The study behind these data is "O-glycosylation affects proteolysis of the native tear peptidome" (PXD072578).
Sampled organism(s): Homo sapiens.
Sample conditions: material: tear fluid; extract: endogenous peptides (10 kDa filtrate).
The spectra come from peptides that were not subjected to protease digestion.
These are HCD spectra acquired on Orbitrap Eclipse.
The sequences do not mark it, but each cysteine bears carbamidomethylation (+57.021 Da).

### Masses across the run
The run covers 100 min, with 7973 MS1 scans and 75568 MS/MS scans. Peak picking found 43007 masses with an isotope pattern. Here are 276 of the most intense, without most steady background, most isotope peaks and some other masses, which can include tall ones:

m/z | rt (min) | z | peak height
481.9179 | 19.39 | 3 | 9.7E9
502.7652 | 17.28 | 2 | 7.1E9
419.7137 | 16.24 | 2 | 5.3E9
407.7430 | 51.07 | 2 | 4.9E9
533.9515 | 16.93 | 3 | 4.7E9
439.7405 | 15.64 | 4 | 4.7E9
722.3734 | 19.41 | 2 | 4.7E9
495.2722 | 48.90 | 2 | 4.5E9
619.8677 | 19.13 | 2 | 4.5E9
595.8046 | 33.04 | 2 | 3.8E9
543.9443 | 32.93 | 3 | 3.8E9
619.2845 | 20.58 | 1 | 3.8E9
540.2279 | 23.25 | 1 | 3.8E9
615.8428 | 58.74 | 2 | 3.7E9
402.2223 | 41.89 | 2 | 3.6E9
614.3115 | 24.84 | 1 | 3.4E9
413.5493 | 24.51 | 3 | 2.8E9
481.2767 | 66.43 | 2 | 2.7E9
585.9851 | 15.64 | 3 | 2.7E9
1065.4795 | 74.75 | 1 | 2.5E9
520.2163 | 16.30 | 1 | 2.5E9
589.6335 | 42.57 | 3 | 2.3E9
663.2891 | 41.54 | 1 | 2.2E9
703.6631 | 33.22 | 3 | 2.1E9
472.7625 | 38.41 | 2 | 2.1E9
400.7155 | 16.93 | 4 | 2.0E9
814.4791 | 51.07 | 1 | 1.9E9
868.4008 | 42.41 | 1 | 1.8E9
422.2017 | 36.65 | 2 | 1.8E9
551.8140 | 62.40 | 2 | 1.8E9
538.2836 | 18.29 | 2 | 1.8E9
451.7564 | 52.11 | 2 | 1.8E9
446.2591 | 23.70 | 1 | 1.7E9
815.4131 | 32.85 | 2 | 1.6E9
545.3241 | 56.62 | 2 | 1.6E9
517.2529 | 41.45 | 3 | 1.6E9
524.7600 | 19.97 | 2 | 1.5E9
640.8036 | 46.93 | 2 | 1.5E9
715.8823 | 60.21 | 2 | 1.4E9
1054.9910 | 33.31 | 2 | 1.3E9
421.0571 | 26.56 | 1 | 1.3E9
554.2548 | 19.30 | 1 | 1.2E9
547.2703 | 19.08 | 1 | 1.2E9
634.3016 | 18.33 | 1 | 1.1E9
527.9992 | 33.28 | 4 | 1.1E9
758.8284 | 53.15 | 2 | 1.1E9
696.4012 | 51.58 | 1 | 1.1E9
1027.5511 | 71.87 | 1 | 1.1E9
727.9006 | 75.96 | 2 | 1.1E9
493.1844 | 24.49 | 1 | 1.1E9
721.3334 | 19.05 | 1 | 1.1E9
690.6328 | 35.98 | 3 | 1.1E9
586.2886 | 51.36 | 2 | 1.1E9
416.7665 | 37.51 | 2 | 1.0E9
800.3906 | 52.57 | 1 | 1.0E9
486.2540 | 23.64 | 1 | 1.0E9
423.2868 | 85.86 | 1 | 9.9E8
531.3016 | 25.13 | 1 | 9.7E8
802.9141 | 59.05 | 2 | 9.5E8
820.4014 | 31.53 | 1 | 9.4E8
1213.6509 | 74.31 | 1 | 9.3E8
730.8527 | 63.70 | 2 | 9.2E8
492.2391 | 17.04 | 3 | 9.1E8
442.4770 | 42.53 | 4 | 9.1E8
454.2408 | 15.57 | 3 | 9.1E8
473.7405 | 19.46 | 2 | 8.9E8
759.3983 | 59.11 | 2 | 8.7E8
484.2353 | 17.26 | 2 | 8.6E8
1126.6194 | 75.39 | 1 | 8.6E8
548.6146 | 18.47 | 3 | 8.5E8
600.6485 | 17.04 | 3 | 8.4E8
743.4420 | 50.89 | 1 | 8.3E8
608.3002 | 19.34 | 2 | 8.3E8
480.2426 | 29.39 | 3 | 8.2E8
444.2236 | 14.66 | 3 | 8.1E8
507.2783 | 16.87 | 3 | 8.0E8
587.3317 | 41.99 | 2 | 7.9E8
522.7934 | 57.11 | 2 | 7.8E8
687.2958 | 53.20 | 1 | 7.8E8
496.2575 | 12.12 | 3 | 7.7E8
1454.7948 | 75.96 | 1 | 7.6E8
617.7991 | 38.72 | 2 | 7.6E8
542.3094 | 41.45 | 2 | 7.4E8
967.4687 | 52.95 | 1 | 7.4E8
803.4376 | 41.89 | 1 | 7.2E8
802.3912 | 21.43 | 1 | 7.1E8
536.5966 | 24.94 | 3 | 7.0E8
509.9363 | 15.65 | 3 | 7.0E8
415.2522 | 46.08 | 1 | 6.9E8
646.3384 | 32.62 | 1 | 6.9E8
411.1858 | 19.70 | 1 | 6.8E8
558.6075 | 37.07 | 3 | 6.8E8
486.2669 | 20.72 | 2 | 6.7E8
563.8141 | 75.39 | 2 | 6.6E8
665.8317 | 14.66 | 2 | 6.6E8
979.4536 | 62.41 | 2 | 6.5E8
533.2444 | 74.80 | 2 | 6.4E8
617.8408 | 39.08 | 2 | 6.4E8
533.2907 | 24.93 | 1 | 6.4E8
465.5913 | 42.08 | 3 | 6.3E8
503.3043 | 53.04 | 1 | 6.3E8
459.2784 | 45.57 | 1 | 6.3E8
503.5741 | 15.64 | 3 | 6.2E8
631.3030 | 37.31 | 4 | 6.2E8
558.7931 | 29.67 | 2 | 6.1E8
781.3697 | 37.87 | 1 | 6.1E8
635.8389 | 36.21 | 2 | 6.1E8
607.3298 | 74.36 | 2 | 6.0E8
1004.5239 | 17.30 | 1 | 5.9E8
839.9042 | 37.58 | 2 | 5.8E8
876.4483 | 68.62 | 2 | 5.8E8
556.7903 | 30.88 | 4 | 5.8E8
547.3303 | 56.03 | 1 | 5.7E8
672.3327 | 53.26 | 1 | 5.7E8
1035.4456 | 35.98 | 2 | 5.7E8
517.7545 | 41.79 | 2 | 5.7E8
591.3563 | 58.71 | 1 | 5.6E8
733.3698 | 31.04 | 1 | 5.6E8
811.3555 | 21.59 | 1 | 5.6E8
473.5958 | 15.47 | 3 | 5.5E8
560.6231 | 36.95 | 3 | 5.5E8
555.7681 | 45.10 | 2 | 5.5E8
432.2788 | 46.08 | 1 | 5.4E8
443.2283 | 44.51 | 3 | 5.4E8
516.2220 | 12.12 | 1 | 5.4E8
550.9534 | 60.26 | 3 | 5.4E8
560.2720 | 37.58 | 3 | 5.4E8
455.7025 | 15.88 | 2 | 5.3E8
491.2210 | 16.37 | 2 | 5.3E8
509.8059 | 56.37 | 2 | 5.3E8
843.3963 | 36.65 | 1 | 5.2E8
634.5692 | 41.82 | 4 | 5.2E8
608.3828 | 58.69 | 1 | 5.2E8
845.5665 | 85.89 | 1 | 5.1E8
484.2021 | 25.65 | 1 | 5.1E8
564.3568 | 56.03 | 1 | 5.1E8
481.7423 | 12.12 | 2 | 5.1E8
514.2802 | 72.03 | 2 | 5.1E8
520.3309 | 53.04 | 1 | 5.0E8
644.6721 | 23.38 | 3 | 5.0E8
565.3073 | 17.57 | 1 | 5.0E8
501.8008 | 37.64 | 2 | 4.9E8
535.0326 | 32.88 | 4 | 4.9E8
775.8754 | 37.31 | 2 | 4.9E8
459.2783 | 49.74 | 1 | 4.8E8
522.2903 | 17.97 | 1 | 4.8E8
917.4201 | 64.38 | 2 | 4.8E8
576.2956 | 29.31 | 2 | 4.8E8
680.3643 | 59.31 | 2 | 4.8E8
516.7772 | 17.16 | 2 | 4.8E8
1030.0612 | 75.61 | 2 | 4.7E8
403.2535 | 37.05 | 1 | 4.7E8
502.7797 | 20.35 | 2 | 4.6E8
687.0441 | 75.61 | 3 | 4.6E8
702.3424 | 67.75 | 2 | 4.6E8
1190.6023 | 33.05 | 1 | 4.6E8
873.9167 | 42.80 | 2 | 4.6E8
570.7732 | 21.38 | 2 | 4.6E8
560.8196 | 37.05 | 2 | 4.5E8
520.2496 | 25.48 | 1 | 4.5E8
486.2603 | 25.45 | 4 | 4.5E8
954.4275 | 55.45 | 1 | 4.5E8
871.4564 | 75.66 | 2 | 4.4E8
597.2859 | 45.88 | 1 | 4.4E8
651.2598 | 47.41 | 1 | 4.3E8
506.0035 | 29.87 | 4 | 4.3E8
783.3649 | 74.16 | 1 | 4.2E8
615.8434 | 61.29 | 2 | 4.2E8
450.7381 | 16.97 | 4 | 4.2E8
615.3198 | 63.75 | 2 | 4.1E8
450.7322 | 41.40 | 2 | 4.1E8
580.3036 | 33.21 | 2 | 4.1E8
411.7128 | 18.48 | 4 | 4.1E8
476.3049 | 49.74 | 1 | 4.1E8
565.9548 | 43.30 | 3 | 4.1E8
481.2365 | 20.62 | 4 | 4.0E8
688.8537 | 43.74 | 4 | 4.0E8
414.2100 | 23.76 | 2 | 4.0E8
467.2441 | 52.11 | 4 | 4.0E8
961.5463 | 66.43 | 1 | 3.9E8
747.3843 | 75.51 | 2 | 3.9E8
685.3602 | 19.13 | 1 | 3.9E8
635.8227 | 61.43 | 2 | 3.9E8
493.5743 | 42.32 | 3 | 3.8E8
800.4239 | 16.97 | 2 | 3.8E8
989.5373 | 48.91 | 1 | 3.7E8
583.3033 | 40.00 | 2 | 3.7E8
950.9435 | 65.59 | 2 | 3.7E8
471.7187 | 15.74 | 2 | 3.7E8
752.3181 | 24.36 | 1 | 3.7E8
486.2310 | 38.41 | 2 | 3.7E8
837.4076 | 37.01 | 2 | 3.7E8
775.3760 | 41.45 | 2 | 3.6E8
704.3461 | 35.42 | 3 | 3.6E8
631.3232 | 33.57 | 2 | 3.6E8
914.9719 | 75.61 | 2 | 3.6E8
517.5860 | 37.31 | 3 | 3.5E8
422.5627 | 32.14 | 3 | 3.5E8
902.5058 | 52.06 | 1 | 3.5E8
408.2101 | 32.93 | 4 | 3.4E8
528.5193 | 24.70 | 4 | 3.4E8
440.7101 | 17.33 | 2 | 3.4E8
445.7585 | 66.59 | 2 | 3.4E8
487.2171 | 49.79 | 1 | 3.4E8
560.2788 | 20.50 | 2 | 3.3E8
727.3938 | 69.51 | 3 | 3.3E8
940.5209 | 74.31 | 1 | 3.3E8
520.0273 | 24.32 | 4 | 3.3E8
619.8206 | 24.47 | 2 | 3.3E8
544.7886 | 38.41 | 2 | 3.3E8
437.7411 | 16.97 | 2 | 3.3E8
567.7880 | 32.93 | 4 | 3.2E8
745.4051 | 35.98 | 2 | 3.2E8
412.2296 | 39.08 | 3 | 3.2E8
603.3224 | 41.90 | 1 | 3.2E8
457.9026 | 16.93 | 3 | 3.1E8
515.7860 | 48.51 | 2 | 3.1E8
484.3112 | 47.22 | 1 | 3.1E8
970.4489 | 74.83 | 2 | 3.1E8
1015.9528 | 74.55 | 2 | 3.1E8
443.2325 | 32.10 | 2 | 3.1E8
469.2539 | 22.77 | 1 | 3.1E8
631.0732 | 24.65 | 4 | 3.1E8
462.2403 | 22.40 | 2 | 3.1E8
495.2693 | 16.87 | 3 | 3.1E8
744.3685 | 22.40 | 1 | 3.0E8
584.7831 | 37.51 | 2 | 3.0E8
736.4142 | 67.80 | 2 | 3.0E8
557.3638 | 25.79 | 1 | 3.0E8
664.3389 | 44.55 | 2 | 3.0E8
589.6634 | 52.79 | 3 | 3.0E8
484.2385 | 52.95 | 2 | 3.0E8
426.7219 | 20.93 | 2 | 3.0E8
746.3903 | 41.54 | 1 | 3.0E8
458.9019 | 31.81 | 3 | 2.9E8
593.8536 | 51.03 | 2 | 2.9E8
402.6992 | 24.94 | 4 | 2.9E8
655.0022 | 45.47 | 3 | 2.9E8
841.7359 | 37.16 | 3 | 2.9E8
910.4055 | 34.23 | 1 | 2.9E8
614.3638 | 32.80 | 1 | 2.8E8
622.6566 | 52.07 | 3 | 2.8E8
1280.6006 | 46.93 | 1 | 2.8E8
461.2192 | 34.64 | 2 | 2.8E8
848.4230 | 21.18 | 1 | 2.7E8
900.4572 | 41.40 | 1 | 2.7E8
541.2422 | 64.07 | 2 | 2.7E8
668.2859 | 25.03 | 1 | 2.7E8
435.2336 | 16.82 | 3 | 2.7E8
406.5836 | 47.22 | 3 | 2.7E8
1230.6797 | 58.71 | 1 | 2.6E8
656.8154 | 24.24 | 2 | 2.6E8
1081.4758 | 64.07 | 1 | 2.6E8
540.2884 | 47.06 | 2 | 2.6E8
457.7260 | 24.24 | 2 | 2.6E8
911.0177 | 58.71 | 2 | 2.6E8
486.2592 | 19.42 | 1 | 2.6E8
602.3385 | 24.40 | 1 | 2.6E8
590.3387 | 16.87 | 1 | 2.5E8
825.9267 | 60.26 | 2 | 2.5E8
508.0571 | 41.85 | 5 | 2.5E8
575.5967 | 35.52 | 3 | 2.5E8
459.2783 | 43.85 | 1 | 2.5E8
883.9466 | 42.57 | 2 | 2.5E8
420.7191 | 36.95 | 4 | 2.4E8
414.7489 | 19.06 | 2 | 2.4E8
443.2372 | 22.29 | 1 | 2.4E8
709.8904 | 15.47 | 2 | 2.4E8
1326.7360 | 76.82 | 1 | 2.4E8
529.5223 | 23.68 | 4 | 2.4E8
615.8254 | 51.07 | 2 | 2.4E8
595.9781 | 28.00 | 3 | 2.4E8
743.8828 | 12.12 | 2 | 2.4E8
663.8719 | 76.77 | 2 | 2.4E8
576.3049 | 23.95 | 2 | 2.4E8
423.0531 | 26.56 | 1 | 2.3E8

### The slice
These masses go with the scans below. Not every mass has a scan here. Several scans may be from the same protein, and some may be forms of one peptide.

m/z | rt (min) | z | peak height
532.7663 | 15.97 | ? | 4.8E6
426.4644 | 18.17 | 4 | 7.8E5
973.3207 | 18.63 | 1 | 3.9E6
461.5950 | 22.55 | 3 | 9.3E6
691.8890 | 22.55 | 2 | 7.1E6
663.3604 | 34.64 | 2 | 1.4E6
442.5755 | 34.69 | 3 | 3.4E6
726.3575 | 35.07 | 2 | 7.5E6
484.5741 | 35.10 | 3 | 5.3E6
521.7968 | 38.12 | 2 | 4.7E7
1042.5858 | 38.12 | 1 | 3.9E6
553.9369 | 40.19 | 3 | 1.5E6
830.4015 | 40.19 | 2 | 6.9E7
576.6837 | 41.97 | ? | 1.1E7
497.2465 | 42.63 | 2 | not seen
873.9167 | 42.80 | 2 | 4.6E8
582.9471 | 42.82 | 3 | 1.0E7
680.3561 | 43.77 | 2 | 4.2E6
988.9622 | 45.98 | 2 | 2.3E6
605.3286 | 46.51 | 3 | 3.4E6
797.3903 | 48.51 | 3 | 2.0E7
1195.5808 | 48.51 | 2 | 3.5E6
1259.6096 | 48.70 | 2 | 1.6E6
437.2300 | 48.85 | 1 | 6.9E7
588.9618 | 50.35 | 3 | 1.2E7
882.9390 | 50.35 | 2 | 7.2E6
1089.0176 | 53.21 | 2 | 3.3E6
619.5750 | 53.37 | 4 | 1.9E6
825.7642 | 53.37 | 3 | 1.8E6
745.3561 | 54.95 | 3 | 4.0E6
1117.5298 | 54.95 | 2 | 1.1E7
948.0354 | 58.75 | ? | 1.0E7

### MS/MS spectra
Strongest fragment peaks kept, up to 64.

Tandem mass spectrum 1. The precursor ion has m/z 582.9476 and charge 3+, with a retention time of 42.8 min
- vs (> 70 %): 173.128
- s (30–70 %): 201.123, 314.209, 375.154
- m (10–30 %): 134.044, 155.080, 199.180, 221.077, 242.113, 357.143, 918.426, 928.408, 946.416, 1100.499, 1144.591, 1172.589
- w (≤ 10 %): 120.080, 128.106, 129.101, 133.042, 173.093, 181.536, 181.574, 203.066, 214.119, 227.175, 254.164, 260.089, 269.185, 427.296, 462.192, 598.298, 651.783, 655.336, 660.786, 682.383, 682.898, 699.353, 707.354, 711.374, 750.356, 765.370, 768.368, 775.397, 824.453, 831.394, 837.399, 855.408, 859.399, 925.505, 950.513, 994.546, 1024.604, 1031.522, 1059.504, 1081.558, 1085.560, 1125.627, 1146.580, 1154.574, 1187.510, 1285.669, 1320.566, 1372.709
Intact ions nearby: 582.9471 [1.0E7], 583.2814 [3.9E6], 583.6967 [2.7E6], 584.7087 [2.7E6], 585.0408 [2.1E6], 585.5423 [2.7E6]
Assignments:
y1	134.044
y2	221.077
y4	375.154
y5	462.192
y12	1320.566
y12^2	660.786
b2	201.123
b3	314.209
b4	427.296
b9	1024.604
b10	1125.627
b11	1285.669
b12	1372.709
y2-18	203.066
y3-18	260.089
y4-18	357.143
y12-18^2	651.783
y14-17^2	765.370
a2	173.128
IL-28 internal	199.180
IL internal	227.175
SPG internal	242.113
PR internal	254.164
PRQSE internal	598.298
Call: SILIPRQSETCSPGSD
Conf.: 0.99
Protein: Lipocalin-1 (LCN1, P31025) (or a close relative)

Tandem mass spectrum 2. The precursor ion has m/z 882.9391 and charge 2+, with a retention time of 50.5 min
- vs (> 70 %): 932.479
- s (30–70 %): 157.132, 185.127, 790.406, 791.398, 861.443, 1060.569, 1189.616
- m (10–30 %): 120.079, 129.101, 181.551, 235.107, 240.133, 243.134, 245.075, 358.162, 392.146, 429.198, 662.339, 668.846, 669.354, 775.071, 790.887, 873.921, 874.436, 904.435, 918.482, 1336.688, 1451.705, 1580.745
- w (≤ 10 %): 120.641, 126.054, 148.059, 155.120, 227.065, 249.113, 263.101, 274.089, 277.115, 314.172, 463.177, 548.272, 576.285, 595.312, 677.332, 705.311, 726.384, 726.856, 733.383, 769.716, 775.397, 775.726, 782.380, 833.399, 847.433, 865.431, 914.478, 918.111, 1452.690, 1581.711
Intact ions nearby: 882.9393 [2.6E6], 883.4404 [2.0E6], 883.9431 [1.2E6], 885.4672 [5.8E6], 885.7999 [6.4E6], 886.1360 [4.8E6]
Assignments:
y1	148.059
y6	662.339
y7	733.383
y8	790.406
y9	861.443
y10	932.479
y11	1060.569
y12	1189.616
y12^2	595.312
y13	1336.688
y13^2	668.846
y14	1451.705
y15	1580.745
y15^2	790.887
y16^2	847.433
b2	185.127
b3	314.172
b4	429.198
b6	705.311
b7	833.399
b8	904.435
y10-18	914.478
y15-17^2	782.380
a2	157.132
prec-18^2	873.921
prec-17^2	874.436
ED-18 internal	227.065
DF-28 internal	235.107
LE internal	243.134
ED internal	245.075
DF internal	263.101
LED internal	358.162
EDF internal	392.146
Imm-F	120.079
Call: ALEDFEKAAGARGLSTE
Conf.: 0.99
Protein: Lipocalin-1 (LCN1, P31025) (or a close relative)

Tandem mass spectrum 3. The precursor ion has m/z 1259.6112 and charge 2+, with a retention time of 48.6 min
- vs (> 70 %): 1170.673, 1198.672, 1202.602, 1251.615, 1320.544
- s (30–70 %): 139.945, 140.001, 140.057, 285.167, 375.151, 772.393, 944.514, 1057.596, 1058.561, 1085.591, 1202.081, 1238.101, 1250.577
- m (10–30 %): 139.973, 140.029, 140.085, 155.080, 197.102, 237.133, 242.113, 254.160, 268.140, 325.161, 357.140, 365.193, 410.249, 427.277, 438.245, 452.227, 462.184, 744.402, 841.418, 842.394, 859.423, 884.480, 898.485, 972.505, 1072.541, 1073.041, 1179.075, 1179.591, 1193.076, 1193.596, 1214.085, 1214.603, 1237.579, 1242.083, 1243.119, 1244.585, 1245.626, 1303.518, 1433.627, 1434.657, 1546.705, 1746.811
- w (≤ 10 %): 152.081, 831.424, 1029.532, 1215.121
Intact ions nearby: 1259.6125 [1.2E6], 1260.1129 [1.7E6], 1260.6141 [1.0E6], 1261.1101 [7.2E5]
Against scan 1, the neutral mass is about 771.39 Da heavier. Shared peaks include scan 1's y4, y5 and y12. Moved by the same mass: scan 1's b2 to 972.505 (b10 here), b3 to 1085.591 (b11 here), b4 to 1198.672 (b12 here).
Assignments:
y4	375.151
y5	462.184
y12	1320.544
y13	1433.627
y14	1546.705
y16	1746.811
b3	285.167
b8	772.393
b9	859.423
b10	972.505
b11	1085.591
b12	1198.672
b17^2	898.485
b20^2	1072.541
b23^2	1193.076
y4-18	357.140
y12-17	1303.518
b3-17	268.140
b4-17	325.161
b5-17	438.245
b9-18	841.418
b9-17	842.394
a8	744.402
a9	831.424
a10	944.514
a11	1057.596
a12	1170.673
SPG internal	242.113
b20^2 isotope	1073.041
Call: GARGLSTESILIPRQSETCSPGSD
Conf.: 0.90
Protein: Lipocalin-1 (LCN1, P31025) (or a close relative)

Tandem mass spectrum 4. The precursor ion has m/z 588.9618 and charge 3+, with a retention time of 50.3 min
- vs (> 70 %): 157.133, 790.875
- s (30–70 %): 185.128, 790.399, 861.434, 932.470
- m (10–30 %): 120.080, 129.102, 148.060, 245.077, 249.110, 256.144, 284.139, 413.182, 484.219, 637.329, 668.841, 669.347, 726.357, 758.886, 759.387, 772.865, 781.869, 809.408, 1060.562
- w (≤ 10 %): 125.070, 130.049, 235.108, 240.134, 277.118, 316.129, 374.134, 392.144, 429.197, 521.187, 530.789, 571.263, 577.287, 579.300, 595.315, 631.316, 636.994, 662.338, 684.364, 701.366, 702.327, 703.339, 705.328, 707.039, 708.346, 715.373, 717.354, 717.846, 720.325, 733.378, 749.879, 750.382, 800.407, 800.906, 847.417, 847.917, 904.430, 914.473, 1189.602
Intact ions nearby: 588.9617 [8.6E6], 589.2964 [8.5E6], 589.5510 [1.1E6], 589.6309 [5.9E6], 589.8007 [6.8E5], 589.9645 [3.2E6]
The same neutral mass as scan 2, in a different charge state and at about the same time. Shared peaks include that scan's y9, y10, y11, y12, y12^2, y13^2, y15^2 and y16^2.
Assignments:
y1	148.060
y2	249.110
y6	662.338
y7	733.378
y8	790.399
y9	861.434
y10	932.470
y11	1060.562
y11^2	530.789
y12	1189.602
y12^2	595.315
y13^2	668.841
y14^2	726.357
y15^2	790.875
y16^2	847.417
b2	185.128
b4	429.197
b8	904.430
b14^2	715.373
b15^2	758.886
b16^2	809.408
y1-18	130.049
y10-18	914.473
y14-18^2	717.354
y14-17^2	717.846
y15-18^2	781.869
b15-18^2	749.879
b15-17^2	750.382
b16-18^2	800.407
b16-17^2	800.906
a2	157.133
ED internal	245.077
FE internal	277.118
EDF-18 internal	374.134
EDF internal	392.144
EDFE internal	521.187
Imm-F	120.080
y13^2 isotope	669.347
b15^2 isotope	759.387
y16^2 isotope	847.917
Call: ALEDFEKAAGARGLSTE
Conf.: 0.99
Protein: Lipocalin-1 (LCN1, P31025) (or a close relative)

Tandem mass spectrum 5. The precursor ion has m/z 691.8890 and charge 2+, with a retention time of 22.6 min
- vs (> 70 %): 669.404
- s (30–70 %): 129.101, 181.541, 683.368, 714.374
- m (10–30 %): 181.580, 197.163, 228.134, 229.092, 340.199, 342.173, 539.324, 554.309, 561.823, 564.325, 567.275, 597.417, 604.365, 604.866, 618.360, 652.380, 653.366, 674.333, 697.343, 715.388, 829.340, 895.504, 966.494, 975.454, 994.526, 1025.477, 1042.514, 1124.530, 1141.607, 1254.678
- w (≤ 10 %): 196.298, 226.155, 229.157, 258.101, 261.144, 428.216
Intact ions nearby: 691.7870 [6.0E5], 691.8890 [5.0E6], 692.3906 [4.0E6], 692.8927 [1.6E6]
Assignments:
y2	261.144
y6	714.374
y9	1042.514
y10	1141.607
y11	1254.678
b6	669.404
b10^2	561.823
b11^2	618.360
y6-17	697.343
b6-17	652.380
prec-17^2	683.368
PK internal	226.155
NL internal	228.134
NN internal	229.092
PKN internal	340.199
Call: KLVGRDPKNNLE
Conf.: 0.99
Protein: Lipocalin-1 (LCN1, P31025)

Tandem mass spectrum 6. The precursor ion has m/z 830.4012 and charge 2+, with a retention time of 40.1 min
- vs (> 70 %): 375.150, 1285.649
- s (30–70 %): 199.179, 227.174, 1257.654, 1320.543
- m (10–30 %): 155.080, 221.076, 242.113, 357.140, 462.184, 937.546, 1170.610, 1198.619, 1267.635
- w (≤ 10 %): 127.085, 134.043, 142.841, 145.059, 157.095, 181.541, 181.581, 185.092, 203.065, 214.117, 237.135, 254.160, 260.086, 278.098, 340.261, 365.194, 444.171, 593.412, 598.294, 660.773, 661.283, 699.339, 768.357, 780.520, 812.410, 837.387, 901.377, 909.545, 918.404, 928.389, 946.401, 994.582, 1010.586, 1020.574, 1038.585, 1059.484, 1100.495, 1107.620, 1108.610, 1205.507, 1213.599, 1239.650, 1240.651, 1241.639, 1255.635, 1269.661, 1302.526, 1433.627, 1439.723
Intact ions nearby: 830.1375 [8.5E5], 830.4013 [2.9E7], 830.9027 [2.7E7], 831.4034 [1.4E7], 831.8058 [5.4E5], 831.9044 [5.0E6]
Compared with scan 1, this peptide measures about 87.03 Da lighter. The peaks in common include that scan's y1, y2, y4, y5, y12 and y12^2. Moved by the same mass: scan 1's b3 to 227.174 (b2 here), b4 to 340.261 (b3 here), b10 to 1038.585 (b9 here), b11 to 1198.619 (b10 here), b12 to 1285.649 (b11 here).
Assignments:
y1	134.043
y2	221.076
y3	278.098
y4	375.150
y5	462.184
y12	1320.543
y12^2	660.773
y13	1433.627
b2	227.174
b3	340.261
b5	593.412
b8	937.546
b9	1038.585
b10	1198.619
b11	1285.649
b13	1439.723
y2-18	203.065
y3-18	260.086
y4-18	357.140
y5-18	444.171
y12-18	1302.526
b9-18	1020.574
b11-18	1267.635
a2	199.179
a8	909.545
a11	1257.654
PG-28 internal	127.085
GS internal	145.059
PG internal	155.080
SP-28 internal	157.095
SP internal	185.092
SPG internal	242.113
PR internal	254.160
PRQSE internal	598.294
PRQSET internal	699.339
Call: ILIPRQSETCSPGSD
Conf.: 0.99
Protein: Lipocalin-1 (LCN1, P31025) (or a close relative)

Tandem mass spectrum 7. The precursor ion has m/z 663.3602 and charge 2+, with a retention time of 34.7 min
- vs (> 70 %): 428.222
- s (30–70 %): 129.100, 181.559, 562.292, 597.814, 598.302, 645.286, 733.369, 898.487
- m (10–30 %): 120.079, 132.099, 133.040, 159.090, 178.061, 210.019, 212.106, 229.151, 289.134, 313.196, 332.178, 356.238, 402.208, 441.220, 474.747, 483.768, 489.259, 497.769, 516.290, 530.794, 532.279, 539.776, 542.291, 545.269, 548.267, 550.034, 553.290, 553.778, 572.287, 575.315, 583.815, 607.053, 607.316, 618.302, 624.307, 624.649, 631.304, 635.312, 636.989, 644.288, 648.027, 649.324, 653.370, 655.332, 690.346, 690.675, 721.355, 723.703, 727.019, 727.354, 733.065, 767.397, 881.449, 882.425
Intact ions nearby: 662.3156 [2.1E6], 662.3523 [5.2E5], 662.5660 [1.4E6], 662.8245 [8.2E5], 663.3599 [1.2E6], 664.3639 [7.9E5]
Assignments:
y1	132.099
y3	332.178
y8	898.487
b3	313.196
b4	428.222
b6	653.370
b7	767.397
b8	881.449
b9^2	497.769
b10^2	562.292
b11^2	597.814
y6-18	655.332
b9-17^2	489.259
b10-18^2	553.290
b10-17^2	553.778
a2	129.100
Call: VGRDPKNNLEAL
Conf.: 0.90
Protein: Lipocalin-1 (LCN1, P31025)

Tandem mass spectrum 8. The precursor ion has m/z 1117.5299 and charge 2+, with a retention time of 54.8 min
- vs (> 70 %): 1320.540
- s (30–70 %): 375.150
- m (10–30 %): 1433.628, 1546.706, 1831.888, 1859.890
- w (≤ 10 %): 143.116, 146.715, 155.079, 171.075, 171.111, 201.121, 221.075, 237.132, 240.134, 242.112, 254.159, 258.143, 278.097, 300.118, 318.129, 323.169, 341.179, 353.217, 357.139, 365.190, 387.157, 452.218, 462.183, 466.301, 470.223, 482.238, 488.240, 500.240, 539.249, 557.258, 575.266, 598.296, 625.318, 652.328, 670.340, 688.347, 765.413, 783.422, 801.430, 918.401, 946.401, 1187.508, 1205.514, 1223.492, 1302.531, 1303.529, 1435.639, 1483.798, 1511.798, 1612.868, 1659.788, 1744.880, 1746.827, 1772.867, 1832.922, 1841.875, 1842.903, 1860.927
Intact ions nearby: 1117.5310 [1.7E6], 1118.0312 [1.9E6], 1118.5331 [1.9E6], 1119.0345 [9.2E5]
Compared with scan 3, this peptide measures about 284.16 Da lighter. Recurring here: scan 3's y4, y5, y12, y13, y14 and y16. Shifted by that mass: scan 3's b8 to 488.240 (b5 here), b9 to 575.266 (b6 here), b10 to 688.347 (b7 here), b11 to 801.430 (b8 here).
Assignments:
y2	221.075
y3	278.097
y4	375.150
y5	462.183
y11	1223.492
y12	1320.540
y13	1433.628
y14	1546.706
y15	1659.788
y16	1746.827
b2	171.111
b3	258.143
b5	488.240
b6	575.266
b7	688.347
b8	801.430
b14	1511.798
b16	1772.867
b17	1859.890
y4-18	357.139
y12-18	1302.531
y12-17	1303.529
b3-18	240.134
b4-18	341.179
b5-18	470.223
b6-18	557.258
b7-18	670.340
b8-18	783.422
b17-18	1841.875
b17-17	1842.903
a2	143.116
a14	1483.798
a16	1744.880
PG internal	155.079
LS internal	201.121
SPG internal	242.112
PR internal	254.159
STE-18 internal	300.118
STE internal	318.129
Call: GLSTESILIPRQSETCSPGSD
Conf.: 0.99
Protein: Lipocalin-1 (LCN1, P31025) (or a close relative)

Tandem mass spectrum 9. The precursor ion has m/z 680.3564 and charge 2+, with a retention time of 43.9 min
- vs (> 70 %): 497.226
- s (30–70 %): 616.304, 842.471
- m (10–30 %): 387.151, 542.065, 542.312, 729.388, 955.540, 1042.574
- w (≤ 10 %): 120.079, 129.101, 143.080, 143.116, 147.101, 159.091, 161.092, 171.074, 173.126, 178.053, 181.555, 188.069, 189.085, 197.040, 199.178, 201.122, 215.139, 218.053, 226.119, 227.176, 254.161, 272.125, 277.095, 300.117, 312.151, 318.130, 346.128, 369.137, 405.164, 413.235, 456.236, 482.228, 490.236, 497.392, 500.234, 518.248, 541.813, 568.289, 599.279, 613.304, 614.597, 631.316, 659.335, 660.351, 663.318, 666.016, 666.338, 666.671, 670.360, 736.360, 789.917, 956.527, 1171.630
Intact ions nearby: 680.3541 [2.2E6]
Assignments:
y5	616.304
y6	729.388
y7	842.471
y8	955.540
y9	1042.574
y10	1171.630
b2	189.085
b3	318.130
b4	405.164
b5	518.248
y3-17	346.128
y5-17	599.279
y7-17^2	413.235
b2-18	171.074
b3-18	300.117
b4-18	387.151
b5-18	500.234
a2	161.092
IL-28 internal	199.178
SI internal	201.122
IL internal	227.176
PR internal	254.161
Call: STESILIPRQSE
Conf.: 0.99
Protein: Lipocalin-1 (LCN1, P31025) (or a close relative)

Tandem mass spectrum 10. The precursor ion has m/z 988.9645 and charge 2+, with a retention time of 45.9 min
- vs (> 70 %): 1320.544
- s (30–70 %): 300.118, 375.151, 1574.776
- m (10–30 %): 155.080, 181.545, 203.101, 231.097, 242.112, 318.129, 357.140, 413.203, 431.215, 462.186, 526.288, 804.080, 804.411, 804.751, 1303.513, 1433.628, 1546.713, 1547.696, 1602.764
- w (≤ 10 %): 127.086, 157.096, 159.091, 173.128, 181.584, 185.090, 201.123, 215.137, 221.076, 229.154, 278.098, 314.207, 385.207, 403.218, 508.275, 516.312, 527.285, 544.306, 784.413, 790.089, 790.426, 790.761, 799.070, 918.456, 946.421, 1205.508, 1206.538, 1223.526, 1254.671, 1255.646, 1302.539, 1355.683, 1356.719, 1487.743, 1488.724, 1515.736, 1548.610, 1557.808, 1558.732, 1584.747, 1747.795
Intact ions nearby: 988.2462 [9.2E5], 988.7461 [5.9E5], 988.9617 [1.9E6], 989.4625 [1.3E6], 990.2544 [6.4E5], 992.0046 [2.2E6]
Against scan 1, the neutral mass is about 230.09 Da heavier. Recurring here: that scan's y2, y4, y5 and y12. Shifted by that mass: scan 1's b2 to 431.215 (b4 here), b9 to 1254.671 (b11 here), b11 to 1515.736 (b13 here).
Assignments:
y2	221.076
y3	278.098
y4	375.151
y5	462.186
y12	1320.544
y13	1433.628
y14	1546.713
b2	231.097
b3	318.129
b4	431.215
b11	1254.671
b13	1515.736
b14	1602.764
y4-18	357.140
y12-18	1302.539
y12-17	1303.513
b3-18	300.118
b4-18	413.203
b5-18	526.288
b14-18	1584.747
a2	203.101
a4	403.218
a13	1487.743
a14	1574.776
PG-28 internal	127.086
PG internal	155.080
SP-28 internal	157.096
SI-28 internal	173.128
SP internal	185.090
SI internal	201.123
SPG internal	242.112
SIL internal	314.207
Call: TESILIPRQSETCSPGSD
Conf.: 0.99
Protein: Lipocalin-1 (LCN1, P31025) (or a close relative)

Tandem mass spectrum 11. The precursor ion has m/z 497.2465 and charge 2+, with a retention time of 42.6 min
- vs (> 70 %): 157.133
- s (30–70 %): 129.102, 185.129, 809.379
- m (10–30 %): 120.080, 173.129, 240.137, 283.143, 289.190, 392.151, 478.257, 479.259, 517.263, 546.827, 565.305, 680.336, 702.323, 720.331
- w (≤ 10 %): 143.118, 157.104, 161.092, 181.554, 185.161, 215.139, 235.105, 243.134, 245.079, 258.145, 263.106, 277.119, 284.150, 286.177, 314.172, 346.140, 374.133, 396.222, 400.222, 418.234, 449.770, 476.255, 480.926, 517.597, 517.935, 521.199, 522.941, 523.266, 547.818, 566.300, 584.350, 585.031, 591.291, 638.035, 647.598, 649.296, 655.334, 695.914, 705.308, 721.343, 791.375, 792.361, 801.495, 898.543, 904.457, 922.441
Relative to scan 2, the neutral mass is about 771.39 Da lighter. Shared peaks include that scan's b2, b3 and b6. Shifted by that mass: scan 2's y10 to 161.092 (y2 here), y11 to 289.190 (y3 here), y12 to 418.234 (y4 here), y13 to 565.305 (y5 here), y14 to 680.336 (y6 here).
Assignments:
y2	161.092
y3	289.190
y4	418.234
y5	565.305
y6	680.336
y7	809.379
y8	922.441
b2	185.129
b3	314.172
b6	705.308
b8	904.457
y4-18	400.222
y7-18	791.375
y7-17	792.361
a2	157.133
a3	286.177
LE-28 internal	215.139
EK-18 internal	240.137
LE internal	243.134
ED internal	245.079
EK internal	258.145
DF internal	263.106
FE internal	277.119
EDF internal	392.151
FEKA internal	476.255
Imm-F	120.080
Call: ALEDFEKAA
Conf.: 0.99
Protein: Lipocalin-1 (LCN1, P31025) (or a close relative)

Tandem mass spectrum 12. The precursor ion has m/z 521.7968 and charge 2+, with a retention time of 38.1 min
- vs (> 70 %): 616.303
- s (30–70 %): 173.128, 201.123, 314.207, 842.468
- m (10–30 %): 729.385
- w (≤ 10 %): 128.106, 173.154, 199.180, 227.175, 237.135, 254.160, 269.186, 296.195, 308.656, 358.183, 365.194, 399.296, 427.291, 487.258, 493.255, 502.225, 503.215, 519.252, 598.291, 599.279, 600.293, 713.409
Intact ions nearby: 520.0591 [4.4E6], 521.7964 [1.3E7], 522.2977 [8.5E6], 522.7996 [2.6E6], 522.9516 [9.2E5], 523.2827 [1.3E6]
Relative to scan 9, the neutral mass is about 317.12 Da lighter. The peaks in common include scan 9's y5, y6 and y7. Moved by the same mass: that scan's b5 to 201.123 (b2 here).
Assignments:
y4	519.252
y5	616.303
y5^2	308.656
y6	729.385
y6^2	365.194
y7	842.468
b2	201.123
b3	314.207
b4	427.291
y4-17	502.225
y5-18	598.291
y5-17	599.279
b3-18	296.195
a2	173.128
a4	399.296
IL-28 internal	199.180
IL internal	227.175
PR internal	254.160
Call: SILIPRQSE
Conf.: 0.99
Protein: Lipocalin-1 (LCN1, P31025) (or a close relative)

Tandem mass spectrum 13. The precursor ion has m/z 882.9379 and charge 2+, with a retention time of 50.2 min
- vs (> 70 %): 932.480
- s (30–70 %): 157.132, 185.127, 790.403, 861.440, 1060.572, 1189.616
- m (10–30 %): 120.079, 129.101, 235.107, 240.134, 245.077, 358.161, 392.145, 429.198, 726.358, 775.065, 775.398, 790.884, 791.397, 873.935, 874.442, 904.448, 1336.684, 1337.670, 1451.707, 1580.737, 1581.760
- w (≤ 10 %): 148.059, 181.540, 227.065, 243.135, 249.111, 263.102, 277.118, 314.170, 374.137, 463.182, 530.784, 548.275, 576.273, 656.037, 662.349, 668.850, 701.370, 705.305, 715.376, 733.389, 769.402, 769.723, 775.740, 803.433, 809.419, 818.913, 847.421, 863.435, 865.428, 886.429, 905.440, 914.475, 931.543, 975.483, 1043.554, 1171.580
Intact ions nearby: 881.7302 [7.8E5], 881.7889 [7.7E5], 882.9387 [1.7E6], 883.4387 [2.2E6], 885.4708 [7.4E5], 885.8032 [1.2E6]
The same neutral mass as scan 4, at another charge and at about the same time. Shared peaks include scan 4's y10, y11, y11^2, y12, y13^2, y14^2, y15^2 and y16^2.
Assignments:
y1	148.059
y2	249.111
y6	662.349
y7	733.389
y8	790.403
y9	861.440
y10	932.480
y11	1060.572
y11^2	530.784
y12	1189.616
y13	1336.684
y13^2	668.850
y14	1451.707
y14^2	726.358
y15	1580.737
y15^2	790.884
y16^2	847.421
b2	185.127
b3	314.170
b4	429.198
b5	576.273
b6	705.305
b8	904.448
b9	975.483
b14^2	715.376
b16^2	809.419
y10-18	914.475
y11-17	1043.554
b8-18	886.429
a2	157.132
a5	548.275
prec-18^2	873.935
prec-17^2	874.442
ED-18 internal	227.065
DF-28 internal	235.107
LE internal	243.135
ED internal	245.077
DF internal	263.102
FE internal	277.118
LED internal	358.161
EDF-18 internal	374.137
EDF internal	392.145
Imm-F	120.079
Call: ALEDFEKAAGARGLSTE
Conf.: 0.99
Protein: Lipocalin-1 (LCN1, P31025) (or a close relative)

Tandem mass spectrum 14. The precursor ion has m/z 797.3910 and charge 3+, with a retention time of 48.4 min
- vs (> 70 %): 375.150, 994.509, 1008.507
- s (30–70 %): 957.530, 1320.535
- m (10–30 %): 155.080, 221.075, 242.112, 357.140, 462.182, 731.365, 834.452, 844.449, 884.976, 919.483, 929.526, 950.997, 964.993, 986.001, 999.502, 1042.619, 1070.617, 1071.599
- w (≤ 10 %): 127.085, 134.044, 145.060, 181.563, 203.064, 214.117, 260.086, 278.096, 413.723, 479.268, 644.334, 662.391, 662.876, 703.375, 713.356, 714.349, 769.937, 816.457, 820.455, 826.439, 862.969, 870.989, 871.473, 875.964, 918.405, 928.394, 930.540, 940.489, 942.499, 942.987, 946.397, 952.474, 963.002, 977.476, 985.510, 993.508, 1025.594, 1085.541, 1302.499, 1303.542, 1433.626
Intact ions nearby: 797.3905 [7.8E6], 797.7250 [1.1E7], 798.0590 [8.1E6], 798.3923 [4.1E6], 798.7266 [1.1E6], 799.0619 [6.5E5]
Compared with scan 3, this peptide measures about 128.06 Da lighter. Shared peaks include that scan's y4, y5, y12 and y13. Shifted by that mass: that scan's b8 to 644.334 (b6 here), b9 to 731.365 (b7 here), b10 to 844.449 (b8 here), b11 to 957.530 (b9 here), b12 to 1070.617 (b10 here).
Assignments:
y1	134.044
y2	221.075
y3	278.096
y4	375.150
y5	462.182
y12	1320.535
y13	1433.626
b6	644.334
b7	731.365
b8	844.449
b9	957.530
b9^2	479.268
b10	1070.617
b12^2	662.391
b14^2	769.937
b15^2	834.452
b16^2	884.976
b17^2	964.993
b18^2	1008.507
b20^2	1085.541
y2-18	203.064
y3-18	260.086
y4-18	357.140
b7-18	713.356
b8-18	826.439
b8-18^2	413.723
b16-18^2	875.964
b18-18^2	999.502
a7	703.375
a8	816.457
a10	1042.619
PG-28 internal	127.085
GS internal	145.060
PG internal	155.080
SPG internal	242.112
Call: RGLSTESILIPRQSETCSPGSD
Conf.: 0.99
Protein: Lipocalin-1 (LCN1, P31025) (or a close relative)

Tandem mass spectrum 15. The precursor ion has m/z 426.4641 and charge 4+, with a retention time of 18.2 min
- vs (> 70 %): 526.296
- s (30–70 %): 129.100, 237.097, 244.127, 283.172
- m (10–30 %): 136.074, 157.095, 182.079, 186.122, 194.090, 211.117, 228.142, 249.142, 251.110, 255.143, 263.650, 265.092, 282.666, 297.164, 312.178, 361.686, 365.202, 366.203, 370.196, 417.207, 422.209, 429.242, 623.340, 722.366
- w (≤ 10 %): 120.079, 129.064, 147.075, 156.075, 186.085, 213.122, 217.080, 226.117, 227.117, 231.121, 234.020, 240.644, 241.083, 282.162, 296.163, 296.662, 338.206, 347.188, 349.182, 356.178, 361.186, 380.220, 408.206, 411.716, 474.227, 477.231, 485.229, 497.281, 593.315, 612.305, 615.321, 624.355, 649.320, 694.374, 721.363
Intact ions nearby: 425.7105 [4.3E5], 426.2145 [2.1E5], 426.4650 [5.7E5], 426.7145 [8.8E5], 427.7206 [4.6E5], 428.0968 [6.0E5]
Assignments:
y2	255.143
y5	497.281
y5^2	249.142
y6	612.305
y12^2	615.321
b4	474.227
b2-17	213.122
prec-17^4	422.209
Imm-Y	136.074
Call: KTDEPGKYTADGGKHV
Conf.: 0.90
Protein: Lipocalin-1 (LCN1, P31025)

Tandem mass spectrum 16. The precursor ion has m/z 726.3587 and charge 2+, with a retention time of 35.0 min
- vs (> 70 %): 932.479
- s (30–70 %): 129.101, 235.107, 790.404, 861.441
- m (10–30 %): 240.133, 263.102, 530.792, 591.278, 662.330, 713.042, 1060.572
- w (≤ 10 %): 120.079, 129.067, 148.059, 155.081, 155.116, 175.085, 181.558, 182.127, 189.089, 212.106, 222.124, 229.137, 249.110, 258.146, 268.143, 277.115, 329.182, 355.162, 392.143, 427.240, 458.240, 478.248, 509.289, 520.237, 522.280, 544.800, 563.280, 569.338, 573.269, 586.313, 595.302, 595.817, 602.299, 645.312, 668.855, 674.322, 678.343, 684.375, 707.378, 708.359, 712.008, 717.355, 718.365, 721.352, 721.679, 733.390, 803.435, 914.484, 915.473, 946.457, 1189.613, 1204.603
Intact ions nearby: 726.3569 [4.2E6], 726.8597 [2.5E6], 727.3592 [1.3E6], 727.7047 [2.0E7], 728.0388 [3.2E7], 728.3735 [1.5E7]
Against scan 13, this peptide measures about 313.16 Da lighter. Recurring here: scan 13's y7, y8, y9, y10, y11, y11^2, y12 and y13^2. Moved by the same mass: that scan's b6 to 392.143 (b3 here), b8 to 591.278 (b5 here).
Assignments:
y1	148.059
y2	249.110
y7	733.390
y8	790.404
y9	861.441
y10	932.479
y11	1060.572
y11^2	530.792
y12	1189.613
y12^2	595.302
y13^2	668.855
b2	263.102
b3	392.143
b4	520.237
b5	591.278
b9	946.457
b12^2	602.299
y6-17	645.312
y10-18	914.484
y11-17^2	522.280
y12-18^2	586.313
b5-18	573.269
a2	235.107
a5	563.280
prec-18^2	717.355
AG internal	129.067
ST internal	189.089
EK-18 internal	240.133
EK internal	258.146
FE internal	277.115
EKA internal	329.182
Imm-F	120.079
Call: DFEKAAGARGLSTE
Conf.: 0.99
Protein: Lipocalin-1 (LCN1, P31025) (or a close relative)

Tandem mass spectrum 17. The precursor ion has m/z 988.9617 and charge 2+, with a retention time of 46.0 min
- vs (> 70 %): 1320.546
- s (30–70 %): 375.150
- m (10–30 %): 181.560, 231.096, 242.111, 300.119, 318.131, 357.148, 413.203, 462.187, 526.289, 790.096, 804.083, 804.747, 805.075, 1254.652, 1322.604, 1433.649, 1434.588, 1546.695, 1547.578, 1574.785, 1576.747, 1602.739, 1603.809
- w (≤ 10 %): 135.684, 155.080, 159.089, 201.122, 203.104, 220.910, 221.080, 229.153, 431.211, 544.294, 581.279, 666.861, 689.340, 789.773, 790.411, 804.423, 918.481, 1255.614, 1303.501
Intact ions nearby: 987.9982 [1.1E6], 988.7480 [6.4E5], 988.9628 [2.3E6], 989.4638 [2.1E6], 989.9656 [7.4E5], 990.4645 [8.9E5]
Same precursor as scan 10 and at about the same time. Recurring here: scan 10's b4, b11, y2, y4, y5, y12, y13 and y14.
Assignments:
y2	221.080
y4	375.150
y5	462.187
y12	1320.546
y13	1433.649
y14	1546.695
b2	231.096
b3	318.131
b4	431.211
b5	544.294
b11	1254.652
y12-17	1303.501
b3-18	300.119
b4-18	413.203
b5-18	526.289
a2	203.104
PG internal	155.080
SI internal	201.122
SPG internal	242.111
Call: TESILIPRQSETCSPGSD
Conf.: 0.99
Protein: Lipocalin-1 (LCN1, P31025) (or a close relative)

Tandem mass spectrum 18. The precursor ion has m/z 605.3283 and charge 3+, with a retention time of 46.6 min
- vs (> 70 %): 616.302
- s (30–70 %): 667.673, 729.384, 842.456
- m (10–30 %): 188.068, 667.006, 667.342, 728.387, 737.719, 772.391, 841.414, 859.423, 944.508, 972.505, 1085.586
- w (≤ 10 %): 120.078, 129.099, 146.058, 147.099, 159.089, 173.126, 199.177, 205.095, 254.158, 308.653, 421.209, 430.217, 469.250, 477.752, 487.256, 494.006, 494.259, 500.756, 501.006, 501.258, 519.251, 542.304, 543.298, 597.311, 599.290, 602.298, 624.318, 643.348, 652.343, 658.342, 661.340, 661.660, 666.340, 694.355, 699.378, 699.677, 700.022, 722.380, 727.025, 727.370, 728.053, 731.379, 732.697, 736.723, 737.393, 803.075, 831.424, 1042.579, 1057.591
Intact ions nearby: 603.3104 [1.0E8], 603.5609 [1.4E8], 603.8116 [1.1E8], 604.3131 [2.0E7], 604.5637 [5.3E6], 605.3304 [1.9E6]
Against scan 9, this peptide measures about 454.26 Da heavier. Shared peaks include scan 9's y5, y6 and y9. Moved by the same mass: scan 9's b2 to 643.348 (b7 here), b3 to 772.391 (b8 here), b4 to 859.423 (b9 here), b5 to 972.505 (b10 here).
Assignments:
y4	519.251
y5	616.302
y5^2	308.653
y6	729.384
y9	1042.579
b6	542.304
b7	643.348
b8	772.391
b9	859.423
b9^2	430.217
b10	972.505
b11	1085.586
b11^2	543.298
y13-17^2	728.387
b9-18	841.414
b9-18^2	421.209
b10-18^2	477.752
a9	831.424
a10	944.508
a11	1057.591
PR internal	254.158
PRQS internal	469.250
Call: GARGLSTESILIPRQSE
Conf.: 0.99
Protein: Lipocalin-1 (LCN1, P31025) (or a close relative)

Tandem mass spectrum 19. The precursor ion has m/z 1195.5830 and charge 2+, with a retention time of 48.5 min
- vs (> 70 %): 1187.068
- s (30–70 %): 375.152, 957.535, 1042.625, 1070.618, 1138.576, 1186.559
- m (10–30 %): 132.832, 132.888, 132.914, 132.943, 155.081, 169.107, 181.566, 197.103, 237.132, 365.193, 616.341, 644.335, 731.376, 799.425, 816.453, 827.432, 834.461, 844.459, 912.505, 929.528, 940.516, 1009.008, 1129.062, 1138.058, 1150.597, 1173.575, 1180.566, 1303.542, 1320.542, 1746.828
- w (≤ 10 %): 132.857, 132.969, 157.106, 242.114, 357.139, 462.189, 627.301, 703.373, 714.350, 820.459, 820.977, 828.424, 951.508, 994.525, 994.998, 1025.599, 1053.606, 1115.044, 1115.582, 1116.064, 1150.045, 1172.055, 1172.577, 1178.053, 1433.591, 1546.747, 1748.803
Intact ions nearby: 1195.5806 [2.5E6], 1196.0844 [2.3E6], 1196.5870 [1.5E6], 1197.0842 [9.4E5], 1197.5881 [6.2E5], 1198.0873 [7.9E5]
The same neutral mass as scan 14, at another charge and at about the same time. Recurring here: that scan's b7, b8, b9, b10, b15^2, y4, y5 and y12.
Assignments:
y4	375.152
y5	462.189
y12	1320.542
y14	1546.747
y16	1746.828
b6	644.335
b7	731.376
b8	844.459
b9	957.535
b10	1070.618
b15^2	834.461
b21^2	1129.062
y4-18	357.139
y12-17	1303.542
b2-17	197.103
b6-17	627.301
b7-17	714.350
b8-17	827.432
b9-17	940.516
b10-17	1053.606
a6	616.341
a7	703.373
a8	816.453
a10	1042.625
prec-18^2	1186.559
prec-17^2	1187.068
PG internal	155.081
SPG internal	242.114
Call: RGLSTESILIPRQSETCSPGSD
Conf.: 0.90
Protein: Lipocalin-1 (LCN1, P31025) (or a close relative)

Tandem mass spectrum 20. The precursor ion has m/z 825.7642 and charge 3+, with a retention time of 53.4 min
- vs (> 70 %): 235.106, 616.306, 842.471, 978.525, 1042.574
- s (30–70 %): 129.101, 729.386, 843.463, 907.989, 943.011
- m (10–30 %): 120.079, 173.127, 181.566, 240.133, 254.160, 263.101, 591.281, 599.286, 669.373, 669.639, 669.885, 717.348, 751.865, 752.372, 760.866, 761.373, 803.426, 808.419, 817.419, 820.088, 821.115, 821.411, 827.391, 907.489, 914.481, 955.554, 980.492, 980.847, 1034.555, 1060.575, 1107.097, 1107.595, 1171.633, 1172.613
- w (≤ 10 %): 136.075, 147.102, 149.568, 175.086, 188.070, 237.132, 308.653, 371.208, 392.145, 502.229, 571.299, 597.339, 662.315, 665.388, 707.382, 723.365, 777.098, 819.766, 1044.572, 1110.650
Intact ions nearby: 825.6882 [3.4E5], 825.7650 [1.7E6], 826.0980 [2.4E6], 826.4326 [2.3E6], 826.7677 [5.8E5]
Relative to scan 18, the neutral mass is about 661.31 Da heavier. The peaks in common include scan 18's y5, y5^2, y6 and y9. Moved by the same mass, divided by the ion's charge: that scan's b9^2 to 760.866 (b15^2 here).
Assignments:
y5	616.306
y5^2	308.653
y6	729.386
y7	842.471
y8	955.554
y9	1042.574
y10	1171.633
y15^2	843.463
y17^2	907.489
y18^2	943.011
y19^2	978.525
y21^2	1107.097
b2	263.101
b3	392.145
b5	591.281
b6	662.315
b14^2	717.348
b15^2	760.866
b16^2	817.419
y5-17	599.286
b4-18	502.229
b15-18^2	751.865
b16-18^2	808.419
a2	235.106
prec-18^3	819.766
prec-17^3	820.088
PR internal	254.160
Imm-F	120.079
b15-18^2 isotope	752.372
b15^2 isotope	761.373
y17^2 isotope	907.989
y21^2 isotope	1107.595
Call: DFEKAAGARGLSTESILIPRQSE
Conf.: 0.99
Protein: Lipocalin-1 (LCN1, P31025) (or a close relative)

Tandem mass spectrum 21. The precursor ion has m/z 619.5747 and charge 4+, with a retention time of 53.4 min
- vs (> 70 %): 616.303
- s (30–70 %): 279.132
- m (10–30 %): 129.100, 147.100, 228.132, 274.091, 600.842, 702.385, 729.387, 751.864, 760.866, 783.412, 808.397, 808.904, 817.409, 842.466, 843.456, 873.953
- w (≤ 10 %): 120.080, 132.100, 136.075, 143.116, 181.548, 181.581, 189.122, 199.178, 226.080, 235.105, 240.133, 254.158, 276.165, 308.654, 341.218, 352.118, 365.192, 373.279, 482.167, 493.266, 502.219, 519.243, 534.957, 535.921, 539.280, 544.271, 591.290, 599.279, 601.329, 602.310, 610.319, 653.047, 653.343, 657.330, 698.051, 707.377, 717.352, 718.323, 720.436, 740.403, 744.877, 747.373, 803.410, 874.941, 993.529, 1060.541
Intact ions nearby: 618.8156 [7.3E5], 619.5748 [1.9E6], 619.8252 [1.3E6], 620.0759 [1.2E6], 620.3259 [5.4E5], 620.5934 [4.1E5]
The same neutral mass as scan 20, at another charge and at about the same time. Shared peaks include scan 20's b14^2, b15^2, b16^2, y5, y5^2, y6, y7 and y15^2.
Assignments:
y4	519.243
y5	616.303
y5^2	308.654
y6	729.387
y6^2	365.192
y7	842.466
y15^2	843.456
b12^2	602.310
b14^2	717.352
b15^2	760.866
b16^2	817.409
b17^2	873.953
y4-17	502.219
y5-17	599.279
b15-18^2	751.864
b16-18^2	808.397
b16-17^2	808.904
a2	235.105
PR internal	254.158
Imm-F	120.080
Call: DFEKAAGARGLSTESILIPRQSE
Conf.: 0.90
Protein: Lipocalin-1 (LCN1, P31025) (or a close relative)

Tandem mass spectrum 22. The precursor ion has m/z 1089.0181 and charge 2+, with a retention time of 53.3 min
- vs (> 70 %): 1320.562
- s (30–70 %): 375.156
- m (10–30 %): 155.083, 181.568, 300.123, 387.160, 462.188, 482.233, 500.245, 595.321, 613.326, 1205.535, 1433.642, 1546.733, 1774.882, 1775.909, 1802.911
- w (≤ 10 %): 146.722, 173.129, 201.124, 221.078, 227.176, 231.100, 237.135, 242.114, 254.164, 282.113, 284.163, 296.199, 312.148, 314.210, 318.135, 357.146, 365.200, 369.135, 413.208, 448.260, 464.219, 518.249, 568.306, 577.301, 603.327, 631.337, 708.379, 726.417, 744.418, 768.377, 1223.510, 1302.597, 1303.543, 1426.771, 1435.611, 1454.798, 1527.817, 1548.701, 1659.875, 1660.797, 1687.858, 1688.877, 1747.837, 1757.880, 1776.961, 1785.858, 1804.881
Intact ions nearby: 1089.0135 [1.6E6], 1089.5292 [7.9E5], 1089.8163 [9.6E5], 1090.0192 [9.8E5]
Compared with scan 8, this peptide measures about 57.02 Da lighter. The peaks in common include that scan's y2, y4, y5, y11, y12, y13 and y14. Shifted by that mass: that scan's b3 to 201.124 (b2 here), b6 to 518.249 (b5 here), b7 to 631.337 (b6 here), b8 to 744.418 (b7 here), b14 to 1454.798 (b13 here).
Assignments:
y2	221.078
y4	375.156
y5	462.188
y11	1223.510
y12	1320.562
y13	1433.642
y14	1546.733
b2	201.124
b5	518.249
b6	631.337
b7	744.418
b13	1454.798
b16	1802.911
y4-18	357.146
y12-17	1303.543
b3-18	284.163
b4-18	413.208
b5-18	500.245
b6-18	613.326
b7-18	726.417
b16-17	1785.858
a2	173.129
PG internal	155.083
IL internal	227.176
TE internal	231.100
SPG internal	242.114
PR internal	254.164
SIL-18 internal	296.199
STE-18 internal	300.123
SIL internal	314.210
STE internal	318.135
Call: LSTESILIPRQSETCSPGSD
Conf.: 0.99
Protein: Lipocalin-1 (LCN1, P31025) (or a close relative)

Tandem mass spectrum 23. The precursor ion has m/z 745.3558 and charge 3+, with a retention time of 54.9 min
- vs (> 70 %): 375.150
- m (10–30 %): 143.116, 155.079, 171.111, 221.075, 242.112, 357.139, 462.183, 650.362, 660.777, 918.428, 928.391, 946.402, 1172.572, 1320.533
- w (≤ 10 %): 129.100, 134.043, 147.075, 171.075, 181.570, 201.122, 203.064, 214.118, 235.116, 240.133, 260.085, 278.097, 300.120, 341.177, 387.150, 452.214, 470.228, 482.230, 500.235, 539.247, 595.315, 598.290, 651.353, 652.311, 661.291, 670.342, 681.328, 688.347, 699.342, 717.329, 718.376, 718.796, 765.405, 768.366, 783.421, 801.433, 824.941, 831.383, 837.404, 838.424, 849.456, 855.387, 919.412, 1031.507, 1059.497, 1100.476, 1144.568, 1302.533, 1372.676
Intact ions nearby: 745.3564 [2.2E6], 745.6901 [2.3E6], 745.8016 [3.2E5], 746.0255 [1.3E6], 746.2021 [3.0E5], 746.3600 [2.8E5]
Same neutral mass as scan 8, in a different charge state and at about the same time. The peaks in common include scan 8's b2, b7, b8, y2, y3, y4, y5 and y12.
Assignments:
y1	134.043
y2	221.075
y3	278.097
y4	375.150
y5	462.183
y12	1320.533
y12^2	660.777
y13^2	717.329
b2	171.111
b7	688.347
b8	801.433
y2-18	203.064
y3-18	260.085
y4-18	357.139
y12-18	1302.533
b3-18	240.133
b4-18	341.177
b5-18	470.228
b7-18	670.342
b8-18	783.421
a2	143.116
PG internal	155.079
LS internal	201.122
SPG internal	242.112
PRQSE internal	598.290
PRQSET internal	699.342
Call: GLSTESILIPRQSETCSPGSD
Conf.: 0.90
Protein: Lipocalin-1 (LCN1, P31025) (or a close relative)

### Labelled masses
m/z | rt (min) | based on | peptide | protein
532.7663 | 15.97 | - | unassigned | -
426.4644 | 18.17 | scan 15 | KTDEPGKYTADGGKHV | LCN1
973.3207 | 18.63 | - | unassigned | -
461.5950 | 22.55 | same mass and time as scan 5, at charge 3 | KLVGRDPKNNLE | LCN1
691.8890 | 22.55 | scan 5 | KLVGRDPKNNLE | LCN1
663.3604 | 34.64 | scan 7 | VGRDPKNNLEAL | LCN1
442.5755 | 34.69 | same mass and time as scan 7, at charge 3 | VGRDPKNNLEAL | LCN1
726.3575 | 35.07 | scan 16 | DFEKAAGARGLSTE | LCN1 (or a close relative)
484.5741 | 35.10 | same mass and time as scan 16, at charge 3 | DFEKAAGARGLSTE | LCN1 (or a close relative)
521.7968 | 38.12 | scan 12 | SILIPRQSE | LCN1 (or a close relative)
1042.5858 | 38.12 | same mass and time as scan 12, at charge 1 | SILIPRQSE | LCN1 (or a close relative)
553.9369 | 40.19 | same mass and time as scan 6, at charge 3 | ILIPRQSETCSPGSD | LCN1 (or a close relative)
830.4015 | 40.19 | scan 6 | ILIPRQSETCSPGSD | LCN1 (or a close relative)
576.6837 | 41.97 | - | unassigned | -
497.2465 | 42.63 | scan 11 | ALEDFEKAA | LCN1 (or a close relative)
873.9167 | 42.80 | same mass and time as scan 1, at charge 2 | SILIPRQSETCSPGSD | LCN1 (or a close relative)
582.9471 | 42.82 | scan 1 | SILIPRQSETCSPGSD | LCN1 (or a close relative)
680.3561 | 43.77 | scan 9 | STESILIPRQSE | LCN1 (or a close relative)
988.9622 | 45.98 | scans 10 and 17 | TESILIPRQSETCSPGSD | LCN1 (or a close relative)
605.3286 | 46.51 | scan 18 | GARGLSTESILIPRQSE | LCN1 (or a close relative)
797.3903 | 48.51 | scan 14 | RGLSTESILIPRQSETCSPGSD | LCN1 (or a close relative)
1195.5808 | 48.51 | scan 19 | RGLSTESILIPRQSETCSPGSD | LCN1 (or a close relative)
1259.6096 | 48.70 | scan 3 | GARGLSTESILIPRQSETCSPGSD | LCN1 (or a close relative)
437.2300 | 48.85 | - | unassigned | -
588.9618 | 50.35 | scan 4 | ALEDFEKAAGARGLSTE | LCN1 (or a close relative)
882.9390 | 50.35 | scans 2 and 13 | ALEDFEKAAGARGLSTE | LCN1 (or a close relative)
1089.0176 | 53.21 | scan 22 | LSTESILIPRQSETCSPGSD | LCN1 (or a close relative)
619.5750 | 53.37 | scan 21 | DFEKAAGARGLSTESILIPRQSE | LCN1 (or a close relative)
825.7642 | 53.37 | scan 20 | DFEKAAGARGLSTESILIPRQSE | LCN1 (or a close relative)
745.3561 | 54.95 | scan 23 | GLSTESILIPRQSETCSPGSD | LCN1 (or a close relative)
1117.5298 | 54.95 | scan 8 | GLSTESILIPRQSETCSPGSD | LCN1 (or a close relative)
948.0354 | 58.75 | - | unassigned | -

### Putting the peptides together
- Scans 1, 2, 3, 4, 5, 6, 7, 8, 9, 10, 11, 12, 13, 14, 15, 16, 17, 18, 19, 20, 21, 22 and 23: 17 peptides of Lipocalin-1 (LCN1, P31025). These scans cover residues 88-103 and 132-176 of its 176 residues. 14 of the peptides could also come from a close relative.